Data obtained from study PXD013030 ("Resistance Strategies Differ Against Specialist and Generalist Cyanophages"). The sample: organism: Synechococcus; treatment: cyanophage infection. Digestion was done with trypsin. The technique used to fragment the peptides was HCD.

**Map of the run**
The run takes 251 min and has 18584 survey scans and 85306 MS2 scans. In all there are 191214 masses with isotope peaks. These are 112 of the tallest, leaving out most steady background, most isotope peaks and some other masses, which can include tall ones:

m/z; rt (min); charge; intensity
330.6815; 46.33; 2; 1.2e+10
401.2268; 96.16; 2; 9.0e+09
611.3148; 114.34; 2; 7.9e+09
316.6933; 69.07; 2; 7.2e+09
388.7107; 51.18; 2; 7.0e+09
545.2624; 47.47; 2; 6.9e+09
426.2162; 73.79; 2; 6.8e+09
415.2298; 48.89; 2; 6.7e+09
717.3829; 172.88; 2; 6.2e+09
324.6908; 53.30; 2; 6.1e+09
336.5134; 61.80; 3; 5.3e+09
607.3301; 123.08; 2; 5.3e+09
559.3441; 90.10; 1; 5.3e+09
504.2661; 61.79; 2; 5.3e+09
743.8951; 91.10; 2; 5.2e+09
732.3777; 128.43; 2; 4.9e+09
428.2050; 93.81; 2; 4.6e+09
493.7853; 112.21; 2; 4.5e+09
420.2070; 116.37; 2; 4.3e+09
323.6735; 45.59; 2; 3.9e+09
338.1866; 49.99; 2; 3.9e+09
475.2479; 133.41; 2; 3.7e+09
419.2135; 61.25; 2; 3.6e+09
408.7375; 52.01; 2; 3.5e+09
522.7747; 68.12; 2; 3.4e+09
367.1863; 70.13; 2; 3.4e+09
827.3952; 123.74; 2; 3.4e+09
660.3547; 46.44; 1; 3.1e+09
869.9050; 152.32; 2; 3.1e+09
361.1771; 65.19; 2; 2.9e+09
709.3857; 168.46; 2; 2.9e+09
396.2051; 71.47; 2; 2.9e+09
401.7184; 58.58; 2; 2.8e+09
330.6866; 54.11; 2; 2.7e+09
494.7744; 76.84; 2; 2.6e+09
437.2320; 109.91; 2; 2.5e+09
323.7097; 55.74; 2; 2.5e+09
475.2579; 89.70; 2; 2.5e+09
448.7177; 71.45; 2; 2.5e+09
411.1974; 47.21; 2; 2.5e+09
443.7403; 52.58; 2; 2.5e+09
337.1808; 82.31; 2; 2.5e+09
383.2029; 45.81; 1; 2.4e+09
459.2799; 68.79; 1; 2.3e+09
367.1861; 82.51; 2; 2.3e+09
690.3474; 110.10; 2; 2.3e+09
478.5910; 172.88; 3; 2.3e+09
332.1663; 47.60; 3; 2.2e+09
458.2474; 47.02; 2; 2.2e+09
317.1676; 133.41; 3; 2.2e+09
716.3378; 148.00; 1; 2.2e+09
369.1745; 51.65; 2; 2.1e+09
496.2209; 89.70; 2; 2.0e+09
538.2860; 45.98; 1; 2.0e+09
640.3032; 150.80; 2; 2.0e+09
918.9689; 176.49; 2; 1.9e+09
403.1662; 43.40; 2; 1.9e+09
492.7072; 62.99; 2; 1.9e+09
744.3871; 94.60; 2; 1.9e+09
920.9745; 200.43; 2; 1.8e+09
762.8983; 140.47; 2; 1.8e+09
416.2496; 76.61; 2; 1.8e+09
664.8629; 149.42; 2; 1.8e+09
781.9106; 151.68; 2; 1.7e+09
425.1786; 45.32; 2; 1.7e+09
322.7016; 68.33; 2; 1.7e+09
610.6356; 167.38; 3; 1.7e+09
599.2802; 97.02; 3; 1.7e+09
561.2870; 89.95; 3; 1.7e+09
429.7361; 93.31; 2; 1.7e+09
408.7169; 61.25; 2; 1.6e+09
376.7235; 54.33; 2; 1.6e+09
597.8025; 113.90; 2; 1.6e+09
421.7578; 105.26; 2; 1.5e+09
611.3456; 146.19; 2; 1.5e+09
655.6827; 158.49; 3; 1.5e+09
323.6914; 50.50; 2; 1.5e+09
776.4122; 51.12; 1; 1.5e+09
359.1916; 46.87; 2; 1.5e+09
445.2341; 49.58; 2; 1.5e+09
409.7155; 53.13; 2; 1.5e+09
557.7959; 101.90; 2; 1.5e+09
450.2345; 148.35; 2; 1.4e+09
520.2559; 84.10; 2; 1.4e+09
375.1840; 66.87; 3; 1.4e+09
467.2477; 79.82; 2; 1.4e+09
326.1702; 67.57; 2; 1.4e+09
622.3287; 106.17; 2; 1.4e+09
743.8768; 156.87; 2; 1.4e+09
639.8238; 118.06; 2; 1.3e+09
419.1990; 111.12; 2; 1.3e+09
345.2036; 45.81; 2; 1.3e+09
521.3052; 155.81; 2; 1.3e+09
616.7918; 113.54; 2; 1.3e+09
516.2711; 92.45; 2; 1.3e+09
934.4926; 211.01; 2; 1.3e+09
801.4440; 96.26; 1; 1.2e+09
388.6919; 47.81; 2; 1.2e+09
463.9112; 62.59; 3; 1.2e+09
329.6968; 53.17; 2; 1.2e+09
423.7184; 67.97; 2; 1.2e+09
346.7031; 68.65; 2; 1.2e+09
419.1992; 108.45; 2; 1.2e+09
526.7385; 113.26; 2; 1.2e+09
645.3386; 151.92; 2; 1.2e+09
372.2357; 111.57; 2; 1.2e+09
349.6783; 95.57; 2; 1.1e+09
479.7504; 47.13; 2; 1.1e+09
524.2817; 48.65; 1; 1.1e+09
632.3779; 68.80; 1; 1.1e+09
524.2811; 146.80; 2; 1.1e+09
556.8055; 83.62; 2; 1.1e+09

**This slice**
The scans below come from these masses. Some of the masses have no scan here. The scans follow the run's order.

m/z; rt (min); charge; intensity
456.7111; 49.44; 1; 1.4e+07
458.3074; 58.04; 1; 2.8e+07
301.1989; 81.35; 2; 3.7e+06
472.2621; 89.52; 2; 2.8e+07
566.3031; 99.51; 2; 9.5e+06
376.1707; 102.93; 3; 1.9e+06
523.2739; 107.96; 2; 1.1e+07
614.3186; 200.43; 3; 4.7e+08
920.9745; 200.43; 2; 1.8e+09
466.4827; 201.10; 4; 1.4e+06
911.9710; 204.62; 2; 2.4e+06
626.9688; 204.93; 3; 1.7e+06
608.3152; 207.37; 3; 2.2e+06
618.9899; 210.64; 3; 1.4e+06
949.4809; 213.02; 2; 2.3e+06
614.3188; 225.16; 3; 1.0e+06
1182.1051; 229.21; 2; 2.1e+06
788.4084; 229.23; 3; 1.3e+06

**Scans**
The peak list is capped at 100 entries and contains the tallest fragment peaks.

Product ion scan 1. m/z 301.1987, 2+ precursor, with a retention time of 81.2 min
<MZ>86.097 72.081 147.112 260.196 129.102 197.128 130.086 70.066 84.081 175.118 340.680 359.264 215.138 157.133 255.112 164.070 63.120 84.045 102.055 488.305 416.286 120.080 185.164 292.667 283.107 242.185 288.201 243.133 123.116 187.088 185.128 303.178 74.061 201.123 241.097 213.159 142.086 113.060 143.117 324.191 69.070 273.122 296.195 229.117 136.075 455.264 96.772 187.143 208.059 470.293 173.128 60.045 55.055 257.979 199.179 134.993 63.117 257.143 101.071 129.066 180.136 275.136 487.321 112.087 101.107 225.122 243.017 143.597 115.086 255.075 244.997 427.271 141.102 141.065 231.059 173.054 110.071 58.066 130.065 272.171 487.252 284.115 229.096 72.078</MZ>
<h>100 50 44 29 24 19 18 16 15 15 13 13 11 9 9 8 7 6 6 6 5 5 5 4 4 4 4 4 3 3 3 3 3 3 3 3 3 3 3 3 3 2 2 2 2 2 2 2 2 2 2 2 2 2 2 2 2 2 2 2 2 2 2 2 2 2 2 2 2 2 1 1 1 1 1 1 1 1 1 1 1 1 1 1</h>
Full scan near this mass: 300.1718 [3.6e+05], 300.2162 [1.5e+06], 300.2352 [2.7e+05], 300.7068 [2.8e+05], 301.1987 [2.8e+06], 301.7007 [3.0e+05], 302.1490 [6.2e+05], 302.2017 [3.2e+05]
Explained peaks: none
Sequences that fit: unidentified

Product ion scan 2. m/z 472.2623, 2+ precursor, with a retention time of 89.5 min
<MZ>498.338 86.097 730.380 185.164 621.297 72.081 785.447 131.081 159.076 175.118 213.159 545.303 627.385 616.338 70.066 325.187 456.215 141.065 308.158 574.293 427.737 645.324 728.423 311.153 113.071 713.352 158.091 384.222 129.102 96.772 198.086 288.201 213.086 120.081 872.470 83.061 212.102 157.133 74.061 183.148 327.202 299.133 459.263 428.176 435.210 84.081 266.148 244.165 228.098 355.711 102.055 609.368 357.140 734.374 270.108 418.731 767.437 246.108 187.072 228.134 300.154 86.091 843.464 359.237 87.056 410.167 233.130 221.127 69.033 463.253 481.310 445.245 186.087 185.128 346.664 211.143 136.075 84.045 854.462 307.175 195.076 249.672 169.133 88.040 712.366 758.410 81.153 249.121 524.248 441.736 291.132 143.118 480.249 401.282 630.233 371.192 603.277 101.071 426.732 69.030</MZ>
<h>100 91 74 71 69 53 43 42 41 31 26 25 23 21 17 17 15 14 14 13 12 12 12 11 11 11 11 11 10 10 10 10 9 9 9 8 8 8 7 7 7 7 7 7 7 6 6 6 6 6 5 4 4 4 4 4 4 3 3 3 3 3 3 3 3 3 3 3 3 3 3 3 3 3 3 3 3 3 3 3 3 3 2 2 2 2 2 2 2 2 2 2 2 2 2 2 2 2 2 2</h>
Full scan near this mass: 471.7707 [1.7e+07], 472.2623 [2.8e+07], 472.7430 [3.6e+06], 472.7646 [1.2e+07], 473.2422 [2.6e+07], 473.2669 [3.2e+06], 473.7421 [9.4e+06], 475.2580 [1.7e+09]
Explained peaks: {"immonium P": 70.066, "immonium T": 74.061, "immonium E-H2O": 84.045, "immonium L/I": 86.097, "immonium E": 102.055, "a2": 131.081, "b2-H2O": 141.065, "y1-NH3": 158.091, "b2": 159.076, "y1": 175.118, "int PL-CO": 183.148, "b3-H2O": 198.086, "int PL": 211.143, "int SGT-H2O": 228.098, "int SGT": 246.108, "y4 2+": 249.672, "y2": 288.201, "b4-H2O": 299.133, "y6-H2O 2+": 355.711, "y7-H2O 2+": 384.222, "y3": 401.282, "y8-H2O 2+": 427.737, "b5-H2O": 428.176, "parent-H2O 2+": 463.253, "y4-NH3": 481.310, "y4": 498.338, "y5-H2O": 609.368, "y5": 627.385, "y6": 728.423, "y7-H2O": 767.437, "y7": 785.447, "y8-H2O": 854.462, "y8": 872.470}
Sequences that fit: {"ASGTEPLLR": "99%"}

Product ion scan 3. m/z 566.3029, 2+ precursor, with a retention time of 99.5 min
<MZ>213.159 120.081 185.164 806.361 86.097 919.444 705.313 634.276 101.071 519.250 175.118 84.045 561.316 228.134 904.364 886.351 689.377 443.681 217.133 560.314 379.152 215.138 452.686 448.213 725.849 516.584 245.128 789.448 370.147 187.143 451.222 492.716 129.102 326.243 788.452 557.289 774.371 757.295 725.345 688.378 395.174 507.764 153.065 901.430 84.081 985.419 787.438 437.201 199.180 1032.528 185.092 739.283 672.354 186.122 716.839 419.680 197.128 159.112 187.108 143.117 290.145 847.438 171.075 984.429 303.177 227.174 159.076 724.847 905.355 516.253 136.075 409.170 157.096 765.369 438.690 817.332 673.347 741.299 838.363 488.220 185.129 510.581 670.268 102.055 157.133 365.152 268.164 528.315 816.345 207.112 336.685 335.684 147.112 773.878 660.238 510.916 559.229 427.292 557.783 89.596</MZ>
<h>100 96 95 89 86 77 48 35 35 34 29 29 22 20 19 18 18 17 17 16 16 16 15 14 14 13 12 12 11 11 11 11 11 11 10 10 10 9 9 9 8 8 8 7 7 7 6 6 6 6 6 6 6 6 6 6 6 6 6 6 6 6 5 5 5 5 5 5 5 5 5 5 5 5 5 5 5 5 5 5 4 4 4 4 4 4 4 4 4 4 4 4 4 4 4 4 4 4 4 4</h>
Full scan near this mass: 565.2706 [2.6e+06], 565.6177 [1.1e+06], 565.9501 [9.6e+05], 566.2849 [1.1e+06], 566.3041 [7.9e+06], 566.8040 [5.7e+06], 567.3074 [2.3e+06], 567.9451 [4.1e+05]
Explained peaks: {"immonium L/I": 86.097, "int GT": 159.076, "y1": 175.118, "a2": 185.164, "int LT-CO": 187.143, "int LT-H2O": 197.128, "int LL-CO": 199.180, "b2": 213.159, "int LT": 215.138, "int LL": 227.174, "y2": 290.145, "b3": 326.243, "y8-NH3 2+": 395.174, "b4": 427.292, "y4": 448.213, "y9-H2O 2+": 451.222, "y10-H2O 2+": 507.764, "y5": 519.250, "parent-NH3 2+": 557.783, "y6": 634.276, "y7": 705.313, "y8": 806.361, "y9-H2O": 901.430, "y9": 919.444, "y10": 1032.528}
Sequences that fit: {"VLLTADAGTDR": "99%"}

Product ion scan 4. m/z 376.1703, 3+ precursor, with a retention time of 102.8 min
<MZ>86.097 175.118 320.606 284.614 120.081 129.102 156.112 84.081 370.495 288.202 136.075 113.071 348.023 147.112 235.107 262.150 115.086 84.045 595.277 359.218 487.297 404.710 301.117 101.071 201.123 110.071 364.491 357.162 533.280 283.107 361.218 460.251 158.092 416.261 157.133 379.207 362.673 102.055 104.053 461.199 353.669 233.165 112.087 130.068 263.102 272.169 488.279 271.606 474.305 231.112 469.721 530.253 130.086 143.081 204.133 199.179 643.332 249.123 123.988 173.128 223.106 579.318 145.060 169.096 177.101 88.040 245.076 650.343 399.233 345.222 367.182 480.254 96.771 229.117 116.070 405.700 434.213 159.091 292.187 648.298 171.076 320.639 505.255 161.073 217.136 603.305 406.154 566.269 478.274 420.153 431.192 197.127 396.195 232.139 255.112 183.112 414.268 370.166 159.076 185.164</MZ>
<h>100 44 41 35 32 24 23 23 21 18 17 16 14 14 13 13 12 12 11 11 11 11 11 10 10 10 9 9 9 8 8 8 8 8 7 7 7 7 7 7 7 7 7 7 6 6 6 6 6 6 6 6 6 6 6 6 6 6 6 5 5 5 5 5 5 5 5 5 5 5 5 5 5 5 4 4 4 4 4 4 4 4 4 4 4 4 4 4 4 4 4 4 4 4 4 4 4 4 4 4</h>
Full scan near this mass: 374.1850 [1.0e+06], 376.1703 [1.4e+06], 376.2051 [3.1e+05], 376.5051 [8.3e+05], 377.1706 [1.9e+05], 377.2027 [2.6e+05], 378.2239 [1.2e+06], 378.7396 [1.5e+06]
Explained peaks: {"immonium Q-NH3": 84.045, "immonium L/I": 86.097, "immonium Q": 101.071, "immonium M": 104.053, "immonium R-NH3": 112.087, "y1-NH3": 158.092, "a2": 161.073, "y1": 175.118, "y2": 288.202, "y5 2+": 320.639, "y9 3+": 357.162, "parent-H2O 3+": 370.166, "parent-NH3 3+": 370.495, "y3-NH3": 399.233, "y3": 416.261, "y8 2+": 469.721, "y4": 487.297}
Sequences that fit: {"GMQVADAQLR with a calcium ion in place of two protons (+37.947 Da) (unlocalised)": "75%", "another sequence or form": "25%"}

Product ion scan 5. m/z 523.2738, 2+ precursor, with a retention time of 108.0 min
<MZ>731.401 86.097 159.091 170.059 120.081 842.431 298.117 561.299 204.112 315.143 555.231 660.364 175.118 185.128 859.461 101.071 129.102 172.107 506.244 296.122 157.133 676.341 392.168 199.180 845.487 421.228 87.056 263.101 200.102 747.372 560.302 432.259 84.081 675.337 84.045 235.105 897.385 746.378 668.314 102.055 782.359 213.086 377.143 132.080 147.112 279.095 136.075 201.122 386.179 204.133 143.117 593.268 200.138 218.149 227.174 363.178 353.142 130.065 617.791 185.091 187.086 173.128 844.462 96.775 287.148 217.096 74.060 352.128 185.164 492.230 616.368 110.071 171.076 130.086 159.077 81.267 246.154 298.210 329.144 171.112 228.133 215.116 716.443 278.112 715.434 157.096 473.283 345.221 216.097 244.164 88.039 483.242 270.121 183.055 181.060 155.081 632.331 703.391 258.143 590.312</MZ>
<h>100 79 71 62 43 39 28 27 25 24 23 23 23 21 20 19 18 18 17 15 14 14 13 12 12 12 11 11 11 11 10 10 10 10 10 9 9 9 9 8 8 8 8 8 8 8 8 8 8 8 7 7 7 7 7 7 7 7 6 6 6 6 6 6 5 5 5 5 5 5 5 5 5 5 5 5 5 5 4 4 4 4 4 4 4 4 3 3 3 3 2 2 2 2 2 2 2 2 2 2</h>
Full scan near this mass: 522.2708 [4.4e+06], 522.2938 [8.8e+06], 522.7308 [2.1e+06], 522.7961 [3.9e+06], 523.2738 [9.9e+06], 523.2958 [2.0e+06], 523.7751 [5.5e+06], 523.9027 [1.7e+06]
Explained peaks: {"immonium E-H2O": 84.045, "immonium Q": 101.071, "immonium E": 102.055, "immonium W": 159.091, "y1": 175.118, "y2": 246.154, "int SVA": 258.143, "a2": 287.148, "b2-NH3": 298.117, "b2": 315.143, "y3": 345.221, "b3": 386.179, "y8-H2O 2+": 421.228, "y4": 432.259, "y5": 561.299, "y6": 660.364, "y7": 731.401, "y8-NH3": 842.431, "y8": 859.461}
Sequences that fit: {"WQAVESVAR": "99%"}
Probable co-eluting peptide: LALASDVAQR/2 at m/z 522.30, with b2 185.128, b3 298.210, y4 473.283, y6 675.337, y7 746.378

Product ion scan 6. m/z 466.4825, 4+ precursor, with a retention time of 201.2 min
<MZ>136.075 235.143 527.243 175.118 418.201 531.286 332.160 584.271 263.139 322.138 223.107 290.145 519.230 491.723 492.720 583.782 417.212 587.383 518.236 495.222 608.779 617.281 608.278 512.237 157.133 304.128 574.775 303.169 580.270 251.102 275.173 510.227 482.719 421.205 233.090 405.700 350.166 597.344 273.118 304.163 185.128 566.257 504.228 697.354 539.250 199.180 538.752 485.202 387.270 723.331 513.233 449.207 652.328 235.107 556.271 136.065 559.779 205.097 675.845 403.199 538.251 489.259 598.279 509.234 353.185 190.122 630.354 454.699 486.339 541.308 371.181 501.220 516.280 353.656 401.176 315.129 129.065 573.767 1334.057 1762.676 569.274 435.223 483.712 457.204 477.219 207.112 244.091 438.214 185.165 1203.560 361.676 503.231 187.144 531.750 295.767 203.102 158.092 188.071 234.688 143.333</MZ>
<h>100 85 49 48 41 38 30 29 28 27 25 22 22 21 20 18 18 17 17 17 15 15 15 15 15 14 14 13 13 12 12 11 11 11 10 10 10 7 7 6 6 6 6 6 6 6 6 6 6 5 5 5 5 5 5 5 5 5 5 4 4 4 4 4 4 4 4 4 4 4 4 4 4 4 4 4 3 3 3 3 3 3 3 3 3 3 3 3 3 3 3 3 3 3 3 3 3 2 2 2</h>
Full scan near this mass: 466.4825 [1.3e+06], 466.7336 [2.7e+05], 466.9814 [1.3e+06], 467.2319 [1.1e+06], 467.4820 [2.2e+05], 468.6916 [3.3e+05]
Explained peaks: {"int AG": 129.065, "immonium Y": 136.075, "int AL-CO": 157.133, "y1-NH3": 158.092, "y1": 175.118, "int AL": 185.128, "int YA-CO": 207.112, "int SY-CO": 223.107, "int SY-H2O": 233.090, "int YA": 235.107, "a2": 235.143, "int QD": 244.091, "int SY": 251.102, "b2": 263.139, "y2-NH3": 273.118, "y2": 290.145, "int SYA-H2O": 304.128, "int SYA": 322.138, "b3-H2O": 332.160, "b3": 350.166, "y3-NH3": 401.176, "y3": 418.201, "int VSYA": 421.205, "int SYAL": 435.223, "y9-H2O 2+": 482.719, "y9 2+": 491.723, "b4-H2O": 495.222, "b4": 513.233, "y10-H2O 2+": 518.236, "y10 2+": 527.243, "y4": 531.286, "a5": 556.271, "b5-H2O": 566.257, "y11 2+": 583.782, "b5": 584.271, "y5": 630.354, "y13 2+": 675.845, "b6": 697.354}
Sequences that fit: {"YVSYALLAGDASVLQDR + a sodium ion in place of a proton (+21.982 Da) (site open)": "90%"}

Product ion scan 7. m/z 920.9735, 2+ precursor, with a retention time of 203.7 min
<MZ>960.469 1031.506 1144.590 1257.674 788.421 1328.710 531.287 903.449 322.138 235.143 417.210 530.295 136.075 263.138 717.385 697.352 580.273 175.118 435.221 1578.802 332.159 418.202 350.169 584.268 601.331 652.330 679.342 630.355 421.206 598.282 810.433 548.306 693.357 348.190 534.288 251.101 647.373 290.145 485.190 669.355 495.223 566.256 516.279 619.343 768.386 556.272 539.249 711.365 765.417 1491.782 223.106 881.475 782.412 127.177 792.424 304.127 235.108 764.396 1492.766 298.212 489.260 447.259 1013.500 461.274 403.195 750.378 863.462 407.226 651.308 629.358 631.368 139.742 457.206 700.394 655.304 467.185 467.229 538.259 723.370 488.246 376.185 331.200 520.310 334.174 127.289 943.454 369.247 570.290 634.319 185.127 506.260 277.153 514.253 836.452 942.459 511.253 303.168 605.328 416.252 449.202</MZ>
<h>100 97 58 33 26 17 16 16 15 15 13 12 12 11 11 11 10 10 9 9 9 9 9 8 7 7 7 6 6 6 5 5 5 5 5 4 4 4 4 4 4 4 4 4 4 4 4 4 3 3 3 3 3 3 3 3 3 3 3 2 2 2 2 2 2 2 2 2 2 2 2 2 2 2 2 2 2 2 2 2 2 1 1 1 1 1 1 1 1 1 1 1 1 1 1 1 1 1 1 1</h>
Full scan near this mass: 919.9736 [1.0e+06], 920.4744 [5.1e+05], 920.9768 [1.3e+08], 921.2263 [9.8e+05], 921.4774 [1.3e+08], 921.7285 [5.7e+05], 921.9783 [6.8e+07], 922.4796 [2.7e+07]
Against scan 6, this peptide measures about 21.97 Da lighter. The peaks in common include scan 6's b3, b5, b6, y1, y2, y3, y4 and y5.
Explained peaks: {"immonium Y": 136.075, "y1": 175.118, "int AL": 185.127, "int SY-CO": 223.106, "int YA": 235.108, "a2": 235.143, "int SY": 251.101, "b2": 263.138, "y2": 290.145, "int ALL": 298.212, "int SYA-H2O": 304.127, "int SYA": 322.138, "b3-H2O": 332.159, "int YAL": 348.190, "b3": 350.169, "int ALLA": 369.247, "y3": 418.202, "int VSYA": 421.206, "int SYAL": 435.221, "int YALL": 461.274, "b4-H2O": 495.223, "y4": 531.287, "a5": 556.272, "b5-H2O": 566.256, "b5": 584.268, "y5": 630.355, "a6": 669.355, "b6-H2O": 679.342, "b6": 697.352, "y6": 717.385, "y7": 788.421, "b7-H2O": 792.424, "b7": 810.433, "b8-H2O": 863.462, "b8": 881.475, "y8": 903.449, "y9-H2O": 942.459, "y9-H2O isotope": 943.454, "y9": 960.469, "y10-H2O": 1013.500, "y10": 1031.506, "y11": 1144.590, "y12": 1257.674, "y13": 1328.710, "y14": 1491.782, "y15": 1578.802}
Sequences that fit: {"YVSYALLAGDASVLQDR": "99%"}

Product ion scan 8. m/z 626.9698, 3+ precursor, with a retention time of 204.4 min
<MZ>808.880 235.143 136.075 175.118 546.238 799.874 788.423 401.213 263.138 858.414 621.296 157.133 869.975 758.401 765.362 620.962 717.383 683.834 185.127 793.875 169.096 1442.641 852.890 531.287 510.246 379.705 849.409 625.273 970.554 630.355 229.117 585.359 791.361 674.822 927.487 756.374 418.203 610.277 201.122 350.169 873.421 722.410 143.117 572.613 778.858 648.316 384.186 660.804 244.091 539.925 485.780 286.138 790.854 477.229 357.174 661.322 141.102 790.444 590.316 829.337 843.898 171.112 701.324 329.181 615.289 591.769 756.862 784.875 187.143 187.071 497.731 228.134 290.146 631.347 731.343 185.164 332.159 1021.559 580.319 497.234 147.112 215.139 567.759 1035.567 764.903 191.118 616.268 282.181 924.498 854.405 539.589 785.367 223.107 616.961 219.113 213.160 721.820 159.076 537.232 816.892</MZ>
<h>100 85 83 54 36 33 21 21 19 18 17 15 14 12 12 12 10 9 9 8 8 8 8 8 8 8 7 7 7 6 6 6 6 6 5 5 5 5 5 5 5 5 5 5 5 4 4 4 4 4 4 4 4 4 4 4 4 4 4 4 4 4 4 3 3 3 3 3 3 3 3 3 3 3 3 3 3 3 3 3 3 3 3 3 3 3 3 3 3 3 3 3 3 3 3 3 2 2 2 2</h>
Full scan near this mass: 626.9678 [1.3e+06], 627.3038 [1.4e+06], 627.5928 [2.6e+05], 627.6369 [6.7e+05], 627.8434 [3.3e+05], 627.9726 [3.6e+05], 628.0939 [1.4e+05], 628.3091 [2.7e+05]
Against scan 7, the neutral mass is about 37.96 Da heavier. The peaks in common include scan 7's b3, y1, y2, y3, y4, y5, y6 and y7.
Explained peaks: {"immonium Y": 136.075, "int AL-CO": 157.133, "int AS": 159.076, "y1": 175.118, "int AL": 185.127, "int VL-CO": 185.164, "int VL": 213.160, "a2": 235.143, "int QD": 244.091, "b2": 263.138, "y2": 290.146, "b3-H2O": 332.159, "b3": 350.169, "int LQD": 357.174, "y3": 418.203, "y4": 531.287, "y15 3+": 539.589, "y15 3+ isotope": 539.925, "y16 3+": 572.613, "y11 2+": 591.769, "parent-H2O 3+": 620.962, "parent-NH3 3+": 621.296, "y5": 630.355, "y12 2+": 648.316, "y13-H2O 2+": 674.822, "y13 2+": 683.834, "y6": 717.383, "y14-H2O 2+": 756.374, "y14-NH3 2+": 756.862, "y14 2+": 765.362, "y7": 788.423, "y15-H2O 2+": 799.874, "y15 2+": 808.880, "y16-H2O 2+": 849.409, "y16 2+": 858.414}
Sequences that fit: {"YVSYALLAGDASVLQDR, carrying a potassium ion in place of a proton (+37.956 Da) at an undetermined site": "90%"}

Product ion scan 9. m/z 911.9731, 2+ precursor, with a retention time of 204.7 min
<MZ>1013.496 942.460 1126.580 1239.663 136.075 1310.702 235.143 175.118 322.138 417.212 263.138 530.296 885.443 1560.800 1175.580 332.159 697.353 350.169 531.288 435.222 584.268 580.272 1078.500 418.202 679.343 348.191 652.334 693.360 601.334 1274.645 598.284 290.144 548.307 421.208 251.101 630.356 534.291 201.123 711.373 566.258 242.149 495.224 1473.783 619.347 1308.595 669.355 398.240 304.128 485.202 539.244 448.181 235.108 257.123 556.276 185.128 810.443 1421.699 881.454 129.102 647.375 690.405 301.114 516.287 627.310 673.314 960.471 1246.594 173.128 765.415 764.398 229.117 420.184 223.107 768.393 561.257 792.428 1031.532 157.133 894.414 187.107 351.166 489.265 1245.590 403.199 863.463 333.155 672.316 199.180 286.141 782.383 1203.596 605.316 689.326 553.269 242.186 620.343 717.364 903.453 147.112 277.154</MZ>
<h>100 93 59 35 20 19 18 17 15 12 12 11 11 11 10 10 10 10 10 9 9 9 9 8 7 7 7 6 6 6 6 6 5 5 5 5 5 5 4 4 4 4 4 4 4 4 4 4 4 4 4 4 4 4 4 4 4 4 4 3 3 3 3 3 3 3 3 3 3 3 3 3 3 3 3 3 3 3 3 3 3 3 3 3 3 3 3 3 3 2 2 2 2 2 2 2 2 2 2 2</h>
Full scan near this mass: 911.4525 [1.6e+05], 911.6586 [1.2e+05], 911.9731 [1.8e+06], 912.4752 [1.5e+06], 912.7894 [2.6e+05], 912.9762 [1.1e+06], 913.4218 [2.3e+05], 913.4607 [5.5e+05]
Against scan 7, the neutral mass is about 18.00 Da lighter. Recurring here: scan 7's b5, b6, b7, y1, y2, y3, y4 and y5. Moved by the same mass: that scan's y8 to 885.443, y9 to 942.460, y10 to 1013.496, y11 to 1126.580, y12 to 1239.663.
Explained peaks: {"immonium Y": 136.075, "int AL-CO": 157.133, "y1": 175.118, "int AL": 185.128, "int VS": 187.107, "int SY-CO": 223.107, "int YA": 235.108, "a2": 235.143, "int LQ": 242.149, "int SY": 251.101, "b2": 263.138, "y2": 290.144, "int SYA-H2O": 304.128, "int SYA": 322.138, "b3-H2O": 332.159, "int YAL": 348.191, "b3": 350.169, "y3": 418.202, "int VSYA": 421.208, "int SYAL": 435.222, "b4-H2O": 495.224, "y4": 531.288, "a5": 556.276, "b5-H2O": 566.258, "b5": 584.268, "y12 2+": 620.343, "y5": 630.356, "a6": 669.355, "b6-H2O": 679.343, "b6": 697.353, "b7-H2O": 792.428, "b7": 810.443, "b8-H2O": 863.463, "y8": 885.443, "parent-NH3 2+": 903.453, "y9": 942.460, "y10": 1013.496, "y11": 1126.580, "b12-H2O": 1175.580, "y12": 1239.663, "b13-H2O": 1274.645, "y13": 1310.702, "y14": 1473.783, "y15": 1560.800}
Sequences that fit: {"YVSYALLAGD[Dehydrated]ASVLQDR": "60%", "YVSYALLAGDAS[Dehydrated]VLQDR": "25%", "another sequence or form": "15%"}

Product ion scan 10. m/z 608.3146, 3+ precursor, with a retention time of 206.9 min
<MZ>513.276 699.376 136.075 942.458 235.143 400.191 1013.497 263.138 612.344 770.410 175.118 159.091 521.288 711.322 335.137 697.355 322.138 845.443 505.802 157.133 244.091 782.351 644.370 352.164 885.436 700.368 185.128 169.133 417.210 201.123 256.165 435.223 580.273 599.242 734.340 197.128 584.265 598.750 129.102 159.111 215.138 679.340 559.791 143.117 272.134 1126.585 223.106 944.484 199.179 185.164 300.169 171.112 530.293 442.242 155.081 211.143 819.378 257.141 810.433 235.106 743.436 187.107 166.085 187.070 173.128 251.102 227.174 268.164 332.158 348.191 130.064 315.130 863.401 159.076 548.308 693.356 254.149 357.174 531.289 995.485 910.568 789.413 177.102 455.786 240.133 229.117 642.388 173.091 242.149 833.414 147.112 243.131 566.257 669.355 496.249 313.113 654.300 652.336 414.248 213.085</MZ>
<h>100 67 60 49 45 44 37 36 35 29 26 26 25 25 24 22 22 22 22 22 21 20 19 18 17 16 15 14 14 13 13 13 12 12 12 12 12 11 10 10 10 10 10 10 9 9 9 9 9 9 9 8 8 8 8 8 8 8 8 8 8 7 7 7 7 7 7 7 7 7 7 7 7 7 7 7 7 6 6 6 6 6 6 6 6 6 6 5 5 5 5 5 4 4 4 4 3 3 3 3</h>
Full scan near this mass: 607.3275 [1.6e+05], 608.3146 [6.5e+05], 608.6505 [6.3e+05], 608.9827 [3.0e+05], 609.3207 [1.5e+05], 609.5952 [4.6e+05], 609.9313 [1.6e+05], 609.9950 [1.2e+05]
Against scan 7, the neutral mass is about 18.01 Da lighter. Recurring here: that scan's b2, b5, b6, b7 and y1. Shifted by that mass: that scan's y2 to 272.134, y3 to 400.191, y4 to 513.276, y5 to 612.344, y6 to 699.376.
Explained peaks: {"immonium Y": 136.075, "int AL-CO": 157.133, "int AS": 159.076, "int VS-CO": 159.111, "y1": 175.118, "int AL": 185.128, "int DA": 187.070, "int VS": 187.107, "int LL-CO": 199.179, "int SY-CO": 223.106, "int LL": 227.174, "int YA": 235.106, "a2": 235.143, "int LQ": 242.149, "int AGD": 244.091, "int SY": 251.102, "y4 2+": 257.141, "b2": 263.138, "y2": 272.134, "int AGDA": 315.130, "int SYA": 322.138, "b3-H2O": 332.158, "int YAL": 348.191, "int LAGD": 357.174, "y3": 400.191, "int SYAL": 435.223, "y4-NH3": 496.249, "y4": 513.276, "b5-H2O": 566.257, "b5": 584.265, "y5": 612.344, "a6": 669.355, "b6-H2O": 679.340, "b6": 697.355, "y6": 699.376, "y7": 770.410, "b7": 810.433, "y8": 885.436, "y9": 942.458, "y10-H2O": 995.485, "y10": 1013.497, "y11": 1126.585}
Sequences that fit: {"YVSYALLAGDASVLQD[Dehydrated]R": "90%"}

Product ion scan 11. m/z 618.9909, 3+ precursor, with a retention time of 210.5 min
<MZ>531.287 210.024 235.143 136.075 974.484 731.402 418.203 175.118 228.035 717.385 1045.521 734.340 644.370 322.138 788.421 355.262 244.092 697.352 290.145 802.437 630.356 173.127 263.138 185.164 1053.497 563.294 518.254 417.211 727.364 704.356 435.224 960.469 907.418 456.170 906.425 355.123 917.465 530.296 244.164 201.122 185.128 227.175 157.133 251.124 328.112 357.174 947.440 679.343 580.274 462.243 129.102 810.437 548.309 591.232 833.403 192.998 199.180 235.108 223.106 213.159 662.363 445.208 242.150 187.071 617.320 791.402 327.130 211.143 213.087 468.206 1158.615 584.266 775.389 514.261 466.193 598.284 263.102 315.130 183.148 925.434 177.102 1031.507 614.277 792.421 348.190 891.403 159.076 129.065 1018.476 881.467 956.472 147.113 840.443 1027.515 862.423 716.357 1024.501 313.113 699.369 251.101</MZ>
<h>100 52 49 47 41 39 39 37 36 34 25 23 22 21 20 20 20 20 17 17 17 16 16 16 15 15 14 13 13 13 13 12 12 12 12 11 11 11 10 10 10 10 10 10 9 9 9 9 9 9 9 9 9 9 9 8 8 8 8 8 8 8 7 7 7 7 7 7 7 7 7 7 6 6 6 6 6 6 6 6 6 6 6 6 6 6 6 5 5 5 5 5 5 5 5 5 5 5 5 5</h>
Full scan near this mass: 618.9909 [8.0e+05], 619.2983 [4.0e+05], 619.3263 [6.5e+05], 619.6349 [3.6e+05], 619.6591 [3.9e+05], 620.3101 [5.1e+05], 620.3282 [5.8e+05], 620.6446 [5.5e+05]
Explained peaks: none
Sequences that fit: no reliable match

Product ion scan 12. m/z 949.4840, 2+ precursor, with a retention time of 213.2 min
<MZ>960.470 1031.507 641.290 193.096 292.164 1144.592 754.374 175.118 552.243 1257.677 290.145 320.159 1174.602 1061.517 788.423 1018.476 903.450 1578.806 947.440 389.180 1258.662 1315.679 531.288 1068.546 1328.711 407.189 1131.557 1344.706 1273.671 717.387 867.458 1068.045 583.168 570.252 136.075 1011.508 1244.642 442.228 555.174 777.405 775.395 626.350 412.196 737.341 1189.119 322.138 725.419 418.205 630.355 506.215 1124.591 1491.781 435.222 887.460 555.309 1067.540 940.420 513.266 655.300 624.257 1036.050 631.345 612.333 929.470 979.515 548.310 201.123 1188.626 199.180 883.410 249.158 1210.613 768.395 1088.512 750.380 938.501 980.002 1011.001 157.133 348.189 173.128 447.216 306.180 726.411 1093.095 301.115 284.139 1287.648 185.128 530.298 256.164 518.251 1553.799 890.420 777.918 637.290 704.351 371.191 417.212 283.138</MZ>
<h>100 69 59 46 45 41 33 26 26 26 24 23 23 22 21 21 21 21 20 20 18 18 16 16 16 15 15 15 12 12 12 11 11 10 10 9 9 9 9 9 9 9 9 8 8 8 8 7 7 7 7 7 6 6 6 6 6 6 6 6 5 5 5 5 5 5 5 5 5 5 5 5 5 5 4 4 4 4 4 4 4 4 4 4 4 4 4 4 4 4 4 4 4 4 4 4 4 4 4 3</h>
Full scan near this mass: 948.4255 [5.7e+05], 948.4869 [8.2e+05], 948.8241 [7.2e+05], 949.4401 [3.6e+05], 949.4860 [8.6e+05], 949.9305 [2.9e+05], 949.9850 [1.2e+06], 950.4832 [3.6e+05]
Relative to scan 7, this peptide measures about 57.02 Da heavier. Shared peaks include scan 7's y8, y9, y10, y11, y12, y13, y14 and y15. Shifted by that mass: scan 7's b2 to 320.159, b3 to 407.189, b5 to 641.290, b6 to 754.374, b7 to 867.458.
Explained peaks: {"immonium Y": 136.075, "int AL-CO": 157.133, "y1": 175.118, "int AL": 185.128, "a1": 193.096, "y2": 290.145, "a2": 292.164, "b2": 320.159, "int SYA": 322.138, "int YAL": 348.189, "b3-H2O": 389.180, "b3": 407.189, "y3": 418.205, "int SYAL": 435.222, "y4": 531.288, "b4-H2O": 552.243, "b4": 570.252, "y5": 630.355, "b5": 641.290, "y6": 717.387, "b6": 754.374, "y7": 788.423, "b7": 867.458, "y8": 903.450, "b8": 938.501, "y9": 960.470, "y10": 1031.507, "y11": 1144.592, "y12": 1257.677, "y13": 1328.711, "y14": 1491.781, "y15": 1578.806}
Sequences that fit: {"[Carbamidomethyl]-YVSYALLAGDASVLQDR": "70%", "another sequence or form": "30%"}

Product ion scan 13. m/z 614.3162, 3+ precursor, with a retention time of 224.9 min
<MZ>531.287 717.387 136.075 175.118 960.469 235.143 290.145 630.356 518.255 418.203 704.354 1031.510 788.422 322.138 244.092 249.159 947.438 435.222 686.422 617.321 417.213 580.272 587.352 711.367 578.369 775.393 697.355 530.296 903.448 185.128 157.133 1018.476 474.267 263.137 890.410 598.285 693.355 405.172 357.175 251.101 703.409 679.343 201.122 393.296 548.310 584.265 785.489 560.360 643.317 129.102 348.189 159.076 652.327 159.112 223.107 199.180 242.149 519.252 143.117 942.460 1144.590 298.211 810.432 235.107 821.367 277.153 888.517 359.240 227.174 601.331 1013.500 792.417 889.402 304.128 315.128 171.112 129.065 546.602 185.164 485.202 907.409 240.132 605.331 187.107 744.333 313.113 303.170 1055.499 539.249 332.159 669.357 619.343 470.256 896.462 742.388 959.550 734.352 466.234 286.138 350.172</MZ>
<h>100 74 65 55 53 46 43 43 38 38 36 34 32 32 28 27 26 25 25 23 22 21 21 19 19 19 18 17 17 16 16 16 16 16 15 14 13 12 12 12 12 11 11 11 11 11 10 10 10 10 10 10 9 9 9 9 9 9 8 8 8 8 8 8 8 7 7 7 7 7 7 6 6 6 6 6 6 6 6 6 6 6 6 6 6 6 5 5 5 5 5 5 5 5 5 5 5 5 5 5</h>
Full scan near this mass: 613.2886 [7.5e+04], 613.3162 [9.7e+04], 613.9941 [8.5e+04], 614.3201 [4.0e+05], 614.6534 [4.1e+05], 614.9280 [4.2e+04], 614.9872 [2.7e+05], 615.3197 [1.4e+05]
Same neutral mass as scan 7, in a different charge state, but 21 min later. The peaks in common include that scan's y4, y5, y6, y7, y8, y9, y10 and y11.
Explained peaks: {"int AG": 129.065, "immonium Y": 136.075, "int AL-CO": 157.133, "int AS": 159.076, "int VS-CO": 159.112, "y1": 175.118, "int AL": 185.128, "int VS": 187.107, "int LL-CO": 199.180, "int SY-CO": 223.107, "int LL": 227.174, "int YA": 235.107, "a2": 235.143, "int LQ": 242.149, "int QD": 244.092, "int SY": 251.101, "b2": 263.137, "y2": 290.145, "int ALL": 298.211, "int SYA-H2O": 304.128, "int AGDA": 315.128, "int SYA": 322.138, "b3-H2O": 332.159, "int YAL": 348.189, "b3": 350.172, "int LQD": 357.175, "y3": 418.203, "int SYAL": 435.222, "y4": 531.287, "b5": 584.265, "y5": 630.356, "a6": 669.357, "b6-H2O": 679.343, "b6": 697.355, "y6": 717.387, "y7": 788.422, "b7-H2O": 792.417, "b7": 810.432, "y8": 903.448, "y9-H2O": 942.460, "y9": 960.469, "y10-H2O": 1013.500, "y10": 1031.510, "y11": 1144.590}
Sequences that fit: {"YVSYALLAGDASVLQDR": "99%"}

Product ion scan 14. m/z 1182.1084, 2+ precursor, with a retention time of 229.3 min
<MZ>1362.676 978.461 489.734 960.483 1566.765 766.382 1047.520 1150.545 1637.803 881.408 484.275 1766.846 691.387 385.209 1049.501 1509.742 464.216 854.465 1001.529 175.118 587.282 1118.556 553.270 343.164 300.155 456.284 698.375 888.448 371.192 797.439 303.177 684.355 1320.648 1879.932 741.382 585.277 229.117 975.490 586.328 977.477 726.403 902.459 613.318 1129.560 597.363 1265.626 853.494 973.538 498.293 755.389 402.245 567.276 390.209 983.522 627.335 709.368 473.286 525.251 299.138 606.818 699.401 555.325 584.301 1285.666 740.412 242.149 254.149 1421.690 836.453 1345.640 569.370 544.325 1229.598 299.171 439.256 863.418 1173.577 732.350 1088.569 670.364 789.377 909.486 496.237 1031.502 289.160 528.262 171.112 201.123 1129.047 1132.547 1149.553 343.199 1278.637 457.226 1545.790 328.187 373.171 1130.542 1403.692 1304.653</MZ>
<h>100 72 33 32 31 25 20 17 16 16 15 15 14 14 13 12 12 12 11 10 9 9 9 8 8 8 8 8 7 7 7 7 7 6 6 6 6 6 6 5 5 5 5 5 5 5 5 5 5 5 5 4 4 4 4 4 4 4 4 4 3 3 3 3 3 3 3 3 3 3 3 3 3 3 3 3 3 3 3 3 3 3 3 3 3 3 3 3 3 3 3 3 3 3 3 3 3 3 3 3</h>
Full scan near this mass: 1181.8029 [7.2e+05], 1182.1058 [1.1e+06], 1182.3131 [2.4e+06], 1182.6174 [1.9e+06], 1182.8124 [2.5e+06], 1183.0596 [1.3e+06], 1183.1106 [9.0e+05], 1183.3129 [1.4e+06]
Explained peaks: {"b2": 171.112, "y1": 175.118, "int AAV": 242.149, "int AVQ": 299.171, "y2": 303.177, "int DVI": 328.187, "int GVDV": 371.192, "b4": 385.209, "y3": 402.245, "a5": 456.284, "int DVIE": 457.226, "y4": 473.286, "b5": 484.275, "y5": 544.325, "b6": 597.363, "y6": 691.387, "b7": 726.403, "b8": 797.439, "b9-H2O": 836.453, "b9": 854.465, "y9": 960.483, "a10": 973.538, "b10-H2O": 983.522, "b10": 1001.529, "y10": 1047.520, "y11": 1118.556, "y12": 1265.626, "y13-NH3": 1345.640, "y13": 1362.676, "y14": 1509.742, "y15": 1566.765, "y16": 1637.803, "y17": 1766.846, "y18": 1879.932}
Sequences that fit: {"LGVDVIEAGFPFASPGDFAAVQR": "99%"}

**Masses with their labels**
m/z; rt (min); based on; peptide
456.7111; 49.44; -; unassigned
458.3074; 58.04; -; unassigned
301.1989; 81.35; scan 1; unassigned
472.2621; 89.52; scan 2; ASGTEPLLR
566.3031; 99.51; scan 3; VLLTADAGTDR
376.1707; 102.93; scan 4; GMQVADAQLR plus a calcium ion in place of two protons (+37.947 Da), site not determined (uncertain)
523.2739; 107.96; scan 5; WQAVESVAR
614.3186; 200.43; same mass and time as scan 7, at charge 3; YVSYALLAGDASVLQDR
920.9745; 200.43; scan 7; YVSYALLAGDASVLQDR
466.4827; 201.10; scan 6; YVSYALLAGDASVLQDR and a sodium ion in place of a proton (+21.982 Da), position not fixed by the fragments
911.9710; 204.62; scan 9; YVSYALLAGD[Dehydrated]ASVLQDR (site uncertain)
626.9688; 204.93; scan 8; YVSYALLAGDASVLQDR plus a potassium ion in place of a proton (+37.956 Da), site not determined
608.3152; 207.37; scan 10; YVSYALLAGDASVLQD[Dehydrated]R
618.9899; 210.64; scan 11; unassigned
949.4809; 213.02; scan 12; [Carbamidomethyl]-YVSYALLAGDASVLQDR (uncertain)
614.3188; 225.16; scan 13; YVSYALLAGDASVLQDR
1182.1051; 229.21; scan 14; LGVDVIEAGFPFASPGDFAAVQR
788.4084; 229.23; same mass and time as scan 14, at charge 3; LGVDVIEAGFPFASPGDFAAVQR